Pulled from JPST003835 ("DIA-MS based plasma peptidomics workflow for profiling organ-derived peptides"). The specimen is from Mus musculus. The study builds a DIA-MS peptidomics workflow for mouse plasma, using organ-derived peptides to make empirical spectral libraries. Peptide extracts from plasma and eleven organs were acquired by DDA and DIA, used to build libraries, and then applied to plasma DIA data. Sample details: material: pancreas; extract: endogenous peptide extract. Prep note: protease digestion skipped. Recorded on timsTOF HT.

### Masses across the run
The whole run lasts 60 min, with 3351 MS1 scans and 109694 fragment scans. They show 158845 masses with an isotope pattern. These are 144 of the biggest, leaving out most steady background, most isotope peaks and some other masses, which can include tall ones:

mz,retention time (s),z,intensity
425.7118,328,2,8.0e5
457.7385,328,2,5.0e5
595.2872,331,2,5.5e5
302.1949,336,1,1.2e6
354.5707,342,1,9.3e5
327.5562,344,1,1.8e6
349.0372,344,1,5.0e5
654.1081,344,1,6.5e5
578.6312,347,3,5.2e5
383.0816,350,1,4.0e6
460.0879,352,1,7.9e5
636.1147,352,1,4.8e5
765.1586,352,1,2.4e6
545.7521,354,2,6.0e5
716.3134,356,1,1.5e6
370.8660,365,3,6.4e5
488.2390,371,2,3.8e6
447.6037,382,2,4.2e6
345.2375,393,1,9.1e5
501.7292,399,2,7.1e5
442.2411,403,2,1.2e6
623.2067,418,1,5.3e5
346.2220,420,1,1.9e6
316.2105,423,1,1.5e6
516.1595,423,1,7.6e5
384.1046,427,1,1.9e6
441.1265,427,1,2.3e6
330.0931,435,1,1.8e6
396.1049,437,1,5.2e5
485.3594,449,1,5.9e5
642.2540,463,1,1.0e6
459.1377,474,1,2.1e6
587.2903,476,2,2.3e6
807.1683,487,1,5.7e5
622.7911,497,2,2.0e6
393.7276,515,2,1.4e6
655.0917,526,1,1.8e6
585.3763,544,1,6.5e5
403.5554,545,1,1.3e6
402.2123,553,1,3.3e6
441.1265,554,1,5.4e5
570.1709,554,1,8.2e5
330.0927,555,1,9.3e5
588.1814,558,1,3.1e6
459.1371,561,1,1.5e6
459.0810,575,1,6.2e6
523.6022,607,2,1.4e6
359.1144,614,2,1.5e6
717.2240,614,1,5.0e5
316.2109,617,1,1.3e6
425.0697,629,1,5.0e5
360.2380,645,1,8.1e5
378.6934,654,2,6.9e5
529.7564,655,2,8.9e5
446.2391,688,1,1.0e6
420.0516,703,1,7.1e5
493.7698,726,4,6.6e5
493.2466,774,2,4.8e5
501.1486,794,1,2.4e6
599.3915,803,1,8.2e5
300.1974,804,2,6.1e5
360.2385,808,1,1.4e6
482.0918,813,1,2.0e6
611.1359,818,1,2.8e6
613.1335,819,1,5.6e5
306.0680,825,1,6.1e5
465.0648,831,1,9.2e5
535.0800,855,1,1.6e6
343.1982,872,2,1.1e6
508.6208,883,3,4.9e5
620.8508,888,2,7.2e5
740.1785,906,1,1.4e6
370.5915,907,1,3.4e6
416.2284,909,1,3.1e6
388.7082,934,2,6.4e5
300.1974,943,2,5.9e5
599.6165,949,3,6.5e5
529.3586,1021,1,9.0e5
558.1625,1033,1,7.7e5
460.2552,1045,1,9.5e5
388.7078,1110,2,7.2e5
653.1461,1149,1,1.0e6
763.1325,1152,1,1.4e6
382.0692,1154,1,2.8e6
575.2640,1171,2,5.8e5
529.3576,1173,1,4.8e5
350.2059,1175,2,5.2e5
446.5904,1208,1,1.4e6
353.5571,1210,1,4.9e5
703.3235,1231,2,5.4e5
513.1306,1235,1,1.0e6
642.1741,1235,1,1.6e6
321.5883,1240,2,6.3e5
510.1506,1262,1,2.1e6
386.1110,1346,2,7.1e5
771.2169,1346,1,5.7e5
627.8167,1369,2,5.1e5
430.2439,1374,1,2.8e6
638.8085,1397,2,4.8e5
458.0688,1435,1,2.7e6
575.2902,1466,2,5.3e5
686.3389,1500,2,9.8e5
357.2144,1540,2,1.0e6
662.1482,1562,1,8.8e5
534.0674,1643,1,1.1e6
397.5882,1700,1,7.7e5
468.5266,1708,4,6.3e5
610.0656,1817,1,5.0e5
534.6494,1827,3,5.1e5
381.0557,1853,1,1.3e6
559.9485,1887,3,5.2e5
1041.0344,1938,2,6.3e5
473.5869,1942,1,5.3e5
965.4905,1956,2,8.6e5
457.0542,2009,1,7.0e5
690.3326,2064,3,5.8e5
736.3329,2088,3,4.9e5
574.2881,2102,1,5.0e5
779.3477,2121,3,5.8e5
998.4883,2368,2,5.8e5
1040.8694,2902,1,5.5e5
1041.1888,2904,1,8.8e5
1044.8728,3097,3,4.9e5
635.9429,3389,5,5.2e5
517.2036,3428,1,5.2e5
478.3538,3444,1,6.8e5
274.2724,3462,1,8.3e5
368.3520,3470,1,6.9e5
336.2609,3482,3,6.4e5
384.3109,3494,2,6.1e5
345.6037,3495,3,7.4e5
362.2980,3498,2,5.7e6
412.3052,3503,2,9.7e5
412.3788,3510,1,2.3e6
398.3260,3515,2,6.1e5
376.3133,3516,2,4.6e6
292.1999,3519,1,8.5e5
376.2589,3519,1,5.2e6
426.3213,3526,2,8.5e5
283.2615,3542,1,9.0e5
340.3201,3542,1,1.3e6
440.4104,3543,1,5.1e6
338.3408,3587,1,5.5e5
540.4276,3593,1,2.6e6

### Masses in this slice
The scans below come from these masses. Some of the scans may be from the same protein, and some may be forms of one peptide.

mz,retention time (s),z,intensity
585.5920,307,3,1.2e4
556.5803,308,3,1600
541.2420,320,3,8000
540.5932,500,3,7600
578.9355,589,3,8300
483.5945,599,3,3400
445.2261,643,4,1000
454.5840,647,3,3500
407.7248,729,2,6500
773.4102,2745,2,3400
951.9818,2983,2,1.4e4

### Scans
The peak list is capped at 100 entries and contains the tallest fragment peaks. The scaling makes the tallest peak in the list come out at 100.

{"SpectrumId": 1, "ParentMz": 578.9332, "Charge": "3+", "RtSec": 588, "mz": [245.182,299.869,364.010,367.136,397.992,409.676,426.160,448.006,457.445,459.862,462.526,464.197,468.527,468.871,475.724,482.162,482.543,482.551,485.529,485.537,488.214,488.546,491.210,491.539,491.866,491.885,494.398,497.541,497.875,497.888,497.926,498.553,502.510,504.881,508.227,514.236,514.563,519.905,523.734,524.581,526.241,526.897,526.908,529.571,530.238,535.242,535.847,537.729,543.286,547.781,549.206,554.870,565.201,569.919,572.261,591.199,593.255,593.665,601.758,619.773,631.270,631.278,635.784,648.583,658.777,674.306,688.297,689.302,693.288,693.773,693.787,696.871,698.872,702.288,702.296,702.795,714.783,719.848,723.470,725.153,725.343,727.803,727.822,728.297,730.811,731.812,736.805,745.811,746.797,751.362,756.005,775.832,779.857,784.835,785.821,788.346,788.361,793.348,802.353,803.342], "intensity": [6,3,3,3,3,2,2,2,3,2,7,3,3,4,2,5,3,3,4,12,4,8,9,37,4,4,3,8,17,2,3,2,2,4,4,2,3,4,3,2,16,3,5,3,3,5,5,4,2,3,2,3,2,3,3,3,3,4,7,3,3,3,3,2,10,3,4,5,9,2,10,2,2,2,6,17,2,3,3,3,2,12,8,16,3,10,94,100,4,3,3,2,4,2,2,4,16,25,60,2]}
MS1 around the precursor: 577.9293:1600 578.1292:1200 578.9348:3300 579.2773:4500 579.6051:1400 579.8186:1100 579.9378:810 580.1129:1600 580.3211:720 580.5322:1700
Match: DNHDNQRGHGAGGSSIL
Match confidence: very high, 99%
Source protein: Pancreatic alpha-amylase 2a5 (Amy2a5, P00688)
Fragment ions:
245.182	y(2)
367.136	b(3)
482.162	b(4)
514.236	DNQR internal
537.729	b(9)++
601.758	b(11)++
658.777	b(13)++
693.288	b(14)-H2O++
693.773	b(14)-NH3++
693.787	b(14)-H2O++ isotope
702.296	b(14)++
736.805	b(15)-H2O++
745.811	b(15)++
793.348	b(16)-H2O++
802.353	b(16)++

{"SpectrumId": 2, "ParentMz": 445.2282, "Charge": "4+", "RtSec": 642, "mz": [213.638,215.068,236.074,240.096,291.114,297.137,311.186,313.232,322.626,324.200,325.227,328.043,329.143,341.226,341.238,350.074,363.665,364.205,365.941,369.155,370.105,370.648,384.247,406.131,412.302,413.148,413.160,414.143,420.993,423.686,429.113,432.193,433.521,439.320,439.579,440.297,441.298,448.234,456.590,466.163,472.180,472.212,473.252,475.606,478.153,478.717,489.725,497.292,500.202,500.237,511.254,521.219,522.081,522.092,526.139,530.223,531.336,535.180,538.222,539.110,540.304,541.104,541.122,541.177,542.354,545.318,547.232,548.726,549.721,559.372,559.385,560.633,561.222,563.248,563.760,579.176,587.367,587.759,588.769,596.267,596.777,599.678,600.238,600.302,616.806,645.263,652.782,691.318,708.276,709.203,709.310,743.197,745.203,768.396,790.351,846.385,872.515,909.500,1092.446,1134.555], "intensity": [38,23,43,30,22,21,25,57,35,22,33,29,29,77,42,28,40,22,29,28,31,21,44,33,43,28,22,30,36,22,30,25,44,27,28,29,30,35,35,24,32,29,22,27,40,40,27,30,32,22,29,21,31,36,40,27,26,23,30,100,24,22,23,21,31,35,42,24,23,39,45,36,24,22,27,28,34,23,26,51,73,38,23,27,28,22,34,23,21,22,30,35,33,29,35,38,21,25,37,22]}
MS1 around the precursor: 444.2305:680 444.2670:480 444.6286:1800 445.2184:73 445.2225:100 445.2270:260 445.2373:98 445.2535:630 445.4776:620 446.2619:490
Match: RALVFVDNHDNQRGH
Match confidence: high, 90%
Source protein: Pancreatic alpha-amylase 2a5 (Amy2a5, P00688) (or a close relative)
Fragment ions:
313.232	a(3)
324.200	b(3)-NH3
341.226	b(3)
363.665	y(6)++
412.302	a(4)
423.686	y(7)-NH3++
432.193	y(7)++
440.297	b(4)
538.222	y(9)-NH3++
587.367	b(5)
587.759	y(10)-NH3++
596.267	y(10)++
709.310	y(6)-NH3
1092.446	y(9)

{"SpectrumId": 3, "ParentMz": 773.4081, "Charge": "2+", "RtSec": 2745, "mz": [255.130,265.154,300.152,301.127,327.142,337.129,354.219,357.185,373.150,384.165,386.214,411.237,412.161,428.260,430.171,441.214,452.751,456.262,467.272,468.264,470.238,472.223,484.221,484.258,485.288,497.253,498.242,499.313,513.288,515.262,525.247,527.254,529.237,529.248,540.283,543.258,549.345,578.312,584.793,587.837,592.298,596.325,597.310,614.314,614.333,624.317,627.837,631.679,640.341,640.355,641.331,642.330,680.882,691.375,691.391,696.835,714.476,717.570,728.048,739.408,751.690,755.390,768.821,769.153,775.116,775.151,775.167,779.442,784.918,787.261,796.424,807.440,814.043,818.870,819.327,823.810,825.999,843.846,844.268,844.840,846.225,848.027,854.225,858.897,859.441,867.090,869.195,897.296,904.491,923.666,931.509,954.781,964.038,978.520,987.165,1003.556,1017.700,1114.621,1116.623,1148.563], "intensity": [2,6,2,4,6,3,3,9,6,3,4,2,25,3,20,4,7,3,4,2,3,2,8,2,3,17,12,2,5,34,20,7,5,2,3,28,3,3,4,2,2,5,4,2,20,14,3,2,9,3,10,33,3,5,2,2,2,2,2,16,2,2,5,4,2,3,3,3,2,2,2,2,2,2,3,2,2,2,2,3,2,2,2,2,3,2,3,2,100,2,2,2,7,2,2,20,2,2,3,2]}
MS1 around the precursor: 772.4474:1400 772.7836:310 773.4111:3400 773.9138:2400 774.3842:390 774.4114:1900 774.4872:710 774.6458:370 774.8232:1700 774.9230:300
Match: EGWGLVPSDRALVF
Match confidence: very high, 99%
Source protein: Pancreatic alpha-amylase 2a5 (Amy2a5, P00688)
Fragment ions:
265.154	y(2)
373.150	b(3)
412.161	b(4)-H2O
430.171	b(4)
452.751	y(8)++
456.262	WGLV internal
515.262	a(5)
525.247	b(5)-H2O
527.254	PSDRA internal
543.258	b(5)
584.793	b(11)++
614.333	a(6)
624.317	b(6)-H2O
640.341	PSDRAL internal
641.331	b(12)++
642.330	b(6)
807.440	y(7)
904.491	y(8)
1003.556	y(9)
1116.623	y(10)

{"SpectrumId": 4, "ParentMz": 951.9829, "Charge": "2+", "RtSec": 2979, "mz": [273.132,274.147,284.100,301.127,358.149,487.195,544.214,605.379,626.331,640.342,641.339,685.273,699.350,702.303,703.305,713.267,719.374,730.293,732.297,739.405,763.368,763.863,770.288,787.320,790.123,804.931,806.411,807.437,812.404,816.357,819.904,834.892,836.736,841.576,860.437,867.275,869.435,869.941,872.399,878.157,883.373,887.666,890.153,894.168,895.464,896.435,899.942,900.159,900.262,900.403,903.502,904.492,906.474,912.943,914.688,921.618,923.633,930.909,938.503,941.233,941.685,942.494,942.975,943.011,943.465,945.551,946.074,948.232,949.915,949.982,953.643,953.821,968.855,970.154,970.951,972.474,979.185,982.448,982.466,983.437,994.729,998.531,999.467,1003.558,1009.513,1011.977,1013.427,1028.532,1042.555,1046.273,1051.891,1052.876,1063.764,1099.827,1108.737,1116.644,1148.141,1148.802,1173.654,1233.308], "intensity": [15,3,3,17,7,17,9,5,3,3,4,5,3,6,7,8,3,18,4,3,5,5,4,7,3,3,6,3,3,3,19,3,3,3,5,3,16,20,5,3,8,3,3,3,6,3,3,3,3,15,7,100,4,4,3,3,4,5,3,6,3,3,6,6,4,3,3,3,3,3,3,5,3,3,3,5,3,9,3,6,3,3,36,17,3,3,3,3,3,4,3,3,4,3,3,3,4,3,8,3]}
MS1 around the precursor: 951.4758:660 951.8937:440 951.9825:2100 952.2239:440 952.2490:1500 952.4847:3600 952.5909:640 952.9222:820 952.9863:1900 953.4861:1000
Against scan 3, this peptide measures about 357.15 Da heavier. Shared peaks include that scan's y(7), y(8), y(9) and y(10). Shifted by that mass, divided by the ion's charge: scan 3's b(3) to 730.293 (b(6) here), b(4) to 787.320 (b(7) here), b(5) to 900.403 (b(8) here), b(6) to 999.467 (b(9) here), b(11)++ to 763.368 (b(14)++ here).
Match: NWGEGWGLVPSDRALVF
Match confidence: very high, 99%
Source protein: Pancreatic alpha-amylase 2a5 (Amy2a5, P00688)
Fragment ions:
273.132	a(2)
284.100	b(2)-NH3
301.127	b(2)
358.149	b(3)
487.195	b(4)
544.214	b(5)
605.379	y(5)
640.342	PSDRAL internal
702.303	a(6)
713.267	b(6)-NH3
730.293	b(6)
763.368	b(14)++
763.863	b(14)++ isotope
770.288	b(7)-NH3
787.320	b(7)
807.437	y(7)
819.904	b(15)++
860.437	b(16)-H2O++
869.435	b(16)++
869.941	b(16)++ isotope
883.373	b(8)-NH3
900.403	b(8)
904.492	y(8)
942.975	precursor-H2O++
943.465	precursor-NH3++
982.448	b(9)-NH3
999.467	b(9)
1003.558	y(9)
1116.644	y(10)
1173.654	y(11)

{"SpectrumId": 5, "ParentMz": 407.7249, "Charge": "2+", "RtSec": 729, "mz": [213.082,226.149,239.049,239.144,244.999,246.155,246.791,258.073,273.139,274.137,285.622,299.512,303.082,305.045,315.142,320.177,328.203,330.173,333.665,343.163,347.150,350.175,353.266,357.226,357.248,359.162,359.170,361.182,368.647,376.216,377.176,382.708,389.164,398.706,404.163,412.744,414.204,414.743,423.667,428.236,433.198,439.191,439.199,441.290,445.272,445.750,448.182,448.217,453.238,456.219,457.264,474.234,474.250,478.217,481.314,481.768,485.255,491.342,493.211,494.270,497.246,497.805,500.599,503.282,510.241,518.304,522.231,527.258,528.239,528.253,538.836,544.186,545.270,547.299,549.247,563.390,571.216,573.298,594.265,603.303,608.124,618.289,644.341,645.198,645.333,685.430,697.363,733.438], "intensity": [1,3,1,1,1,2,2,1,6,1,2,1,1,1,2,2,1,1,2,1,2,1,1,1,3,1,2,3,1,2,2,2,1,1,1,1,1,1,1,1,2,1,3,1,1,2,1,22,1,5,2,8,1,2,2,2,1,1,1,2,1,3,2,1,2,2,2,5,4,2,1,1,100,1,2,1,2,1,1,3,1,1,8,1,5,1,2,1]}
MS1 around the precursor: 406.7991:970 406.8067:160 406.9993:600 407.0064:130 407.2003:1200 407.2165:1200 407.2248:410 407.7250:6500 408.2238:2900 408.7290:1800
Match: GLVPSDRA
Match confidence: high, 95%
Source protein: Pancreatic alpha-amylase 2a5 (Amy2a5, P00688)
Fragment ions:
246.155	y(2)
273.139	y(5)++
359.170	SDR internal
361.182	y(3)
448.217	y(4)
456.219	PSDR internal
527.258	y(5)-H2O
528.239	y(5)-NH3
545.270	y(5)
644.341	y(6)

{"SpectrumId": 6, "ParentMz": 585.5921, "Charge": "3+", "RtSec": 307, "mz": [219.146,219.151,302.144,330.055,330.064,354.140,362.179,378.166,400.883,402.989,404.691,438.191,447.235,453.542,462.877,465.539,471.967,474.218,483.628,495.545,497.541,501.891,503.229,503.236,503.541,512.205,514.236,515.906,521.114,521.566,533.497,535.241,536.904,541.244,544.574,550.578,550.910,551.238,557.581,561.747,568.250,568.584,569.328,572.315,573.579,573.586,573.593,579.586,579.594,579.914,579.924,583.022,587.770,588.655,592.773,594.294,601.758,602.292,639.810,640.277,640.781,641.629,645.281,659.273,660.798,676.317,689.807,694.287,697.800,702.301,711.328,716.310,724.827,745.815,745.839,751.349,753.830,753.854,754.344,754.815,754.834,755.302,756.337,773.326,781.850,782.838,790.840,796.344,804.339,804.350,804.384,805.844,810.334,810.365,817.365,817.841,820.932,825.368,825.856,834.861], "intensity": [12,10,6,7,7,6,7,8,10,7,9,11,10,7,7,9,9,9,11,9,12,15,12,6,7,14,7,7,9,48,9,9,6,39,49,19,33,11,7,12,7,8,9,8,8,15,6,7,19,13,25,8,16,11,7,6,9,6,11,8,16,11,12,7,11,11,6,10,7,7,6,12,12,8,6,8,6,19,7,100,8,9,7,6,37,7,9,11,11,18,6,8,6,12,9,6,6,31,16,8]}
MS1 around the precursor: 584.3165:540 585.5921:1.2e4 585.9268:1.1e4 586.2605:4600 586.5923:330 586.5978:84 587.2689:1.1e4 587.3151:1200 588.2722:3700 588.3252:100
Match: FVDNHDNQRGHGAGGSS
Match confidence: very high, 99%
Source protein: Pancreatic alpha-amylase 2a5 (Amy2a5, P00688)
Fragment ions:
219.151	a(2)
378.166	y(5)
514.236	y(11)++
579.586	precursor-H2O+++
579.914	precursor-NH3+++
640.277	y(13)++
660.798	b(11)++
716.310	b(13)-NH3++
724.827	b(13)++
745.815	y(15)-H2O++
754.815	y(15)++
773.326	b(15)-NH3++
781.850	b(15)++
804.350	y(16)++
825.368	b(16)++

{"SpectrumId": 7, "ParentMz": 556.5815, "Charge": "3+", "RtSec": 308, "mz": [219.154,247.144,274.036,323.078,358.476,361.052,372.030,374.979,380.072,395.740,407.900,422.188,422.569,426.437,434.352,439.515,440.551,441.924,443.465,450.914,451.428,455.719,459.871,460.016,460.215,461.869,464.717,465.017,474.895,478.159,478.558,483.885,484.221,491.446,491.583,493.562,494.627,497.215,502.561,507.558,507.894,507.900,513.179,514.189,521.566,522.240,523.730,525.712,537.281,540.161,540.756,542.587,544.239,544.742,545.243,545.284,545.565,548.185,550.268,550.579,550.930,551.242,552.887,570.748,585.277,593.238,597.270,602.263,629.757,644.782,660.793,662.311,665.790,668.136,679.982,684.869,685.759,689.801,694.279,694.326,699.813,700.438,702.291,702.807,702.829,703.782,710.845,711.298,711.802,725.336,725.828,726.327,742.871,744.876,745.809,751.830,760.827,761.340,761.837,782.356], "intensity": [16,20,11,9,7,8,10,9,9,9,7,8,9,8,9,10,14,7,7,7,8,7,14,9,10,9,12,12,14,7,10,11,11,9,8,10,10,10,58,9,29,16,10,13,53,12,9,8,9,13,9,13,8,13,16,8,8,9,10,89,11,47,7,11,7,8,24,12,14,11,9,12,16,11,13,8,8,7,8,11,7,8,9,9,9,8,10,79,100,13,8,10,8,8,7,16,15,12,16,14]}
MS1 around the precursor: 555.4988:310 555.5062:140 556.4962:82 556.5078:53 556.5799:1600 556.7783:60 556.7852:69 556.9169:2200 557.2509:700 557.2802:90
Compared with scan 6, this peptide measures about 87.03 Da lighter. Recurring here: scan 6's b(11)++. Shifted by that mass, divided by the ion's charge: that scan's y(15)++ to 711.298 (y(14)++ here), y(16)++ to 760.827 (y(15)++ here).
Match: FVDNHDNQRGHGAGGS
Match confidence: low, 60%
Competing matches: another sequence or form, low, 40%
Source protein: Pancreatic alpha-amylase 2a5 (Amy2a5, P00688), if the peptide is right
Fragment ions:
247.144	b(2)
507.558	y(15)+++
550.579	precursor-H2O+++
644.782	y(13)-H2O++
660.793	b(11)++
702.291	y(14)-H2O++
711.298	y(14)++
711.802	y(14)++ isotope
751.830	y(15)-H2O++
760.827	y(15)++

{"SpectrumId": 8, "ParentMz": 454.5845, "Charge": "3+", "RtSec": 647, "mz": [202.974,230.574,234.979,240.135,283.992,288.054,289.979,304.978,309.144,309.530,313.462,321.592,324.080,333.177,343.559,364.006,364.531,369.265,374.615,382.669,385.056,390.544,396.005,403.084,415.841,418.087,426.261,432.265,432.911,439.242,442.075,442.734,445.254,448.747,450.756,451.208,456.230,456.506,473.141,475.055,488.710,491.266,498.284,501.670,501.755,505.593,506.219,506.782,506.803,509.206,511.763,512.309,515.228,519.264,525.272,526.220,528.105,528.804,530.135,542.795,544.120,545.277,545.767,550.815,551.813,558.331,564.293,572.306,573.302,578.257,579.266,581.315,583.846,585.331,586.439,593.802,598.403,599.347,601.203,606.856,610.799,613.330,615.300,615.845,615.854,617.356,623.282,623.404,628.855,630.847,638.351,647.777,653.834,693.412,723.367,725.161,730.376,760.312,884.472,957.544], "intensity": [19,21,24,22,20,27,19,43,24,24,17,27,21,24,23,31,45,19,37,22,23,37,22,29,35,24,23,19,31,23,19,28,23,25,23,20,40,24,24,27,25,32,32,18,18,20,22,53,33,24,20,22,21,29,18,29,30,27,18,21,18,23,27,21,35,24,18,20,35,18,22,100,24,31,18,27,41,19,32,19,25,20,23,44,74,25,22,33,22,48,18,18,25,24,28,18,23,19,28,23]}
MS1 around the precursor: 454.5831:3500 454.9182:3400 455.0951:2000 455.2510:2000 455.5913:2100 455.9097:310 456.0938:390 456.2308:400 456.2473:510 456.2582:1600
Match: TVIRKWNGEKM
Match confidence: high, 90%
Source protein: Pancreatic alpha-amylase 2a5 (Amy2a5, P00688)
Fragment ions:
382.669	y(6)++
542.795	b(9)++
572.306	y(9)-H2O++
578.257	y(5)
581.315	y(9)++
598.403	b(5)
606.856	b(10)++
630.847	y(10)++

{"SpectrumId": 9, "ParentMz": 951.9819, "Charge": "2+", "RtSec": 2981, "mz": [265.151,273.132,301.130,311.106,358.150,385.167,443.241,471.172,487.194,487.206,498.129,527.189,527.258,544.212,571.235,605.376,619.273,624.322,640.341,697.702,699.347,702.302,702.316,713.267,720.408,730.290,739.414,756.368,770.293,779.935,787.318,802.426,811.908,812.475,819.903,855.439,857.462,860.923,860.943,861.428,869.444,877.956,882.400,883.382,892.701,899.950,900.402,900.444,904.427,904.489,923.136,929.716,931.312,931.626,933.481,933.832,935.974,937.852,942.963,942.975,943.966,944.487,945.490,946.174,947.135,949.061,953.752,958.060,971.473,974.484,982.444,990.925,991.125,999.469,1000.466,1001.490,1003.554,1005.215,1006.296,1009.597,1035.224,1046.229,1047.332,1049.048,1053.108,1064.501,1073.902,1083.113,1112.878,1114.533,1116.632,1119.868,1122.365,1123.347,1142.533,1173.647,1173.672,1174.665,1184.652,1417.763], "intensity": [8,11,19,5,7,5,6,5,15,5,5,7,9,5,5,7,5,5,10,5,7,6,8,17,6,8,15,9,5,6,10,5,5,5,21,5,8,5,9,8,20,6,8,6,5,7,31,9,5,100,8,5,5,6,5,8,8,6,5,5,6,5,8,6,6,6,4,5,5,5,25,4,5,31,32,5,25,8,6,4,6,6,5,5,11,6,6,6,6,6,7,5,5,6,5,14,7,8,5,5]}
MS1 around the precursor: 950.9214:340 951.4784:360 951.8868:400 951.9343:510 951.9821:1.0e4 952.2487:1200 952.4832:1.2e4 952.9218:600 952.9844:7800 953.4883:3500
The same precursor as scan 4 and at about the same time. Recurring here: that scan's b(9), b(15)++, b(16)++, y(5), y(8), y(9), y(10) and y(11).
Match: NWGEGWGLVPSDRALVF
Match confidence: very high, 99%
Source protein: Pancreatic alpha-amylase 2a5 (Amy2a5, P00688)
Fragment ions:
265.151	y(2)
273.132	a(2)
301.130	b(2)
358.150	b(3)
487.194	b(4)
527.189	b(5)-NH3
527.258	PSDRA internal
544.212	b(5)
605.376	y(5)
640.341	PSDRAL internal
702.302	a(6)
713.267	b(6)-NH3
720.408	y(6)
730.290	b(6)
770.293	b(7)-NH3
787.318	b(7)
819.903	b(15)++
860.923	b(16)-NH3++
861.428	b(16)-NH3++ isotope
869.444	b(16)++
882.400	b(8)-H2O
883.382	b(8)-NH3
900.402	b(8)
904.489	y(8)
942.975	precursor-H2O++
971.473	a(9)
982.444	b(9)-NH3
999.469	b(9)
1000.466	b(9) isotope
1003.554	y(9)
1116.632	y(10)
1173.672	y(11)

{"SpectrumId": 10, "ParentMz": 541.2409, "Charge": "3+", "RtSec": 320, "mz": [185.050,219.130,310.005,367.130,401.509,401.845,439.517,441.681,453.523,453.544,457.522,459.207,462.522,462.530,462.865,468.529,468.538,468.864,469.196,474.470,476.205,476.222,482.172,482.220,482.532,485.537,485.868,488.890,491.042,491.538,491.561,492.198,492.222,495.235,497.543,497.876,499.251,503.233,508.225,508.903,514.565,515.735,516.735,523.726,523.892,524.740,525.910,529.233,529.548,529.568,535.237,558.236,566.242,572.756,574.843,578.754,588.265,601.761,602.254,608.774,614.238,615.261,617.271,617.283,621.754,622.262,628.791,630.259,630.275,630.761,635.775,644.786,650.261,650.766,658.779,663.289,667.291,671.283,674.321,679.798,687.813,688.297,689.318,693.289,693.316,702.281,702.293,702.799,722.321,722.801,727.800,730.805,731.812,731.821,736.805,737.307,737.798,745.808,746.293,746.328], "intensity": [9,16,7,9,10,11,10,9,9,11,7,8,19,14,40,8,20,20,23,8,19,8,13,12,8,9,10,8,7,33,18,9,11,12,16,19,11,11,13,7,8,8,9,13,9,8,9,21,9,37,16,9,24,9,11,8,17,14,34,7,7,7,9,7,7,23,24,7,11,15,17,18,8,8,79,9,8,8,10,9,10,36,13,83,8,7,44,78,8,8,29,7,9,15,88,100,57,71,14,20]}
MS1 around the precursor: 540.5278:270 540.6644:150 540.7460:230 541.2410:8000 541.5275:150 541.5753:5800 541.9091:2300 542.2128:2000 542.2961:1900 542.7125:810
Relative to scan 1, the neutral mass is about 113.08 Da lighter. The peaks in common include that scan's b(3), b(4), b(11)++, b(13)++, b(14)++ and b(15)++.
Match: DNHDNQRGHGAGGSSI
Match confidence: very high, 99%
Source protein: Pancreatic alpha-amylase 2a5 (Amy2a5, P00688)
Fragment ions:
219.130	y(2)
367.130	b(3)
469.196	b(8)++
482.172	b(4)
535.237	precursor-H2O+++
566.242	b(10)++
601.761	b(11)++
621.754	b(12)-NH3++
630.259	b(12)++
650.261	b(13)-NH3++
650.766	b(13)-NH3++ isotope
658.779	b(13)++
687.813	y(14)-H2O++
688.297	y(14)-NH3++
693.289	b(14)-H2O++
702.293	b(14)++
736.805	b(15)-H2O++
737.307	b(15)-NH3++
745.808	b(15)++

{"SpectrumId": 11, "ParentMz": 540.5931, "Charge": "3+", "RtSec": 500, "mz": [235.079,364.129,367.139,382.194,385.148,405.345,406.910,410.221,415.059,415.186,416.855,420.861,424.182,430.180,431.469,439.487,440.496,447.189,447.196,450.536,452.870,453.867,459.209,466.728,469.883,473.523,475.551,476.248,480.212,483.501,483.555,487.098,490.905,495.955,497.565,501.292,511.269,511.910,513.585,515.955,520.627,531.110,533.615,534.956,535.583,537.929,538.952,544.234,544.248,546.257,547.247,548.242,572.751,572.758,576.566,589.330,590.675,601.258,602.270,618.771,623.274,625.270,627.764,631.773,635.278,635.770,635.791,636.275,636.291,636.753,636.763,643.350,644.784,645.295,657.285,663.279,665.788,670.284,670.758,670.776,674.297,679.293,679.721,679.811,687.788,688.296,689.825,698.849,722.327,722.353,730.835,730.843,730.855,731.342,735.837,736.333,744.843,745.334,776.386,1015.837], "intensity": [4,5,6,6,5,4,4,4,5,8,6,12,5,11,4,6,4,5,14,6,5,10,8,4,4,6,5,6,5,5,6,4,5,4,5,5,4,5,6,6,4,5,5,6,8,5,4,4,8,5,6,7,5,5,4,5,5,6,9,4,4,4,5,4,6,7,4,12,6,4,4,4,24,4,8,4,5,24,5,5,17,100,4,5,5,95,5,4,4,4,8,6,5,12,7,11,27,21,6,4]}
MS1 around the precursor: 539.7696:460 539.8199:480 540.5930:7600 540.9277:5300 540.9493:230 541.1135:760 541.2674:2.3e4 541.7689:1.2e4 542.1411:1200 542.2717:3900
Against scan 1, the neutral mass is about 115.02 Da lighter. Moved by the same mass, divided by the ion's charge: scan 1's b(4) to 367.139 (b(3) here), b(9)++ to 480.212 (b(8)++ here), b(11)++ to 544.248 (b(10)++ here), b(13)++ to 601.258 (b(12)++ here), b(14)++ to 644.784 (b(13)++ here).
Match: NHDNQRGHGAGGSSIL
Match confidence: very high, 99%
Source protein: Pancreatic alpha-amylase 2a5 (Amy2a5, P00688)
Fragment ions:
235.079	b(2)-NH3
367.139	b(3)
480.212	b(8)++
544.248	b(10)++
572.751	b(11)++
601.258	b(12)++
635.770	b(13)-H2O++
636.275	b(13)-NH3++
643.350	y(8)-H2O
644.784	b(13)++
679.293	b(14)-H2O++
688.296	b(14)++
735.837	b(15)-H2O++
736.333	b(15)-NH3++
744.843	b(15)++

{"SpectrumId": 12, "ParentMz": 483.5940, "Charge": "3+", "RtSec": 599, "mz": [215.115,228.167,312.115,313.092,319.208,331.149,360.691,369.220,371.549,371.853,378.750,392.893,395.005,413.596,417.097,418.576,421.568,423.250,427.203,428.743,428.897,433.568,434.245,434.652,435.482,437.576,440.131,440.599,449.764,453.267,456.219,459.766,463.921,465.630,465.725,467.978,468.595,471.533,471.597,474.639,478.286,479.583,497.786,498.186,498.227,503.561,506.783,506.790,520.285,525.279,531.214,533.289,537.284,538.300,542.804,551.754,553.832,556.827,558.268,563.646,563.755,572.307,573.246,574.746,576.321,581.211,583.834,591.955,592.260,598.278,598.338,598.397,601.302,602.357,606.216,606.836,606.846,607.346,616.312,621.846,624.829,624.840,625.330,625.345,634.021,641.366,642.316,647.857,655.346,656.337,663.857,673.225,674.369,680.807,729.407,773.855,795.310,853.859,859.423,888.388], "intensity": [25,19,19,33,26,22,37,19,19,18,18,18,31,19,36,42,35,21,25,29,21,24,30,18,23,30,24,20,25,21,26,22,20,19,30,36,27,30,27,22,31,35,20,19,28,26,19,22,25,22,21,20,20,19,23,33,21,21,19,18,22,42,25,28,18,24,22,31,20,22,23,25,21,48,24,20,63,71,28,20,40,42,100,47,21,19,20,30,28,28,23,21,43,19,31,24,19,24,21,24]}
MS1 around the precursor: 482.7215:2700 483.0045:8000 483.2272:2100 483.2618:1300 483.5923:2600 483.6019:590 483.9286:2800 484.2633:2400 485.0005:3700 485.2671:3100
Against scan 8, this peptide measures about 87.03 Da heavier. Shared peaks include that scan's b(5), b(9)++ and b(10)++. Shifted by that mass, divided by the ion's charge: that scan's y(9)++ to 624.829 (y(10)++ here), y(10)++ to 674.369 (y(11)++ here).
Match: TVIRKWNGEKMS
Match confidence: high, 90%
Source protein: Pancreatic alpha-amylase 2a5 (Amy2a5, P00688)
Fragment ions:
449.764	b(7)++
478.286	b(8)++
542.804	b(9)++
598.338	b(10)-NH3++
598.397	b(5)
606.846	b(10)++
607.346	b(10)++ isotope
616.312	y(10)-NH3++
624.829	y(10)++
663.857	b(11)-NH3++
674.369	y(11)++

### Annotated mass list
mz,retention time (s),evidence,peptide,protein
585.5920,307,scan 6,FVDNHDNQRGHGAGGSS,Amy2a5
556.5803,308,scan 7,FVDNHDNQRGHGAGGS (uncertain),"Amy2a5, if the peptide is right"
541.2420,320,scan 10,DNHDNQRGHGAGGSSI,Amy2a5
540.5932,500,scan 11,NHDNQRGHGAGGSSIL,Amy2a5
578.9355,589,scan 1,DNHDNQRGHGAGGSSIL,Amy2a5
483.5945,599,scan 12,TVIRKWNGEKMS,Amy2a5
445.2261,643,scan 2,RALVFVDNHDNQRGH,Amy2a5 (or a close relative)
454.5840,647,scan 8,TVIRKWNGEKM,Amy2a5
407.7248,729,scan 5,GLVPSDRA,Amy2a5
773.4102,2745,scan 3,EGWGLVPSDRALVF,Amy2a5
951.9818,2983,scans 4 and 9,NWGEGWGLVPSDRALVF,Amy2a5

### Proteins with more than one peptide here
- Scans 1, 2, 3, 4, 5, 6, 8, 9, 10, 11 and 12: 10 peptides of Pancreatic alpha-amylase 2a5 (Amy2a5, P00688). These scans cover residues 276-287 and 291-325 of its 508 residues. 1 of the peptides could also come from a close relative. Scan 7 may belong here too.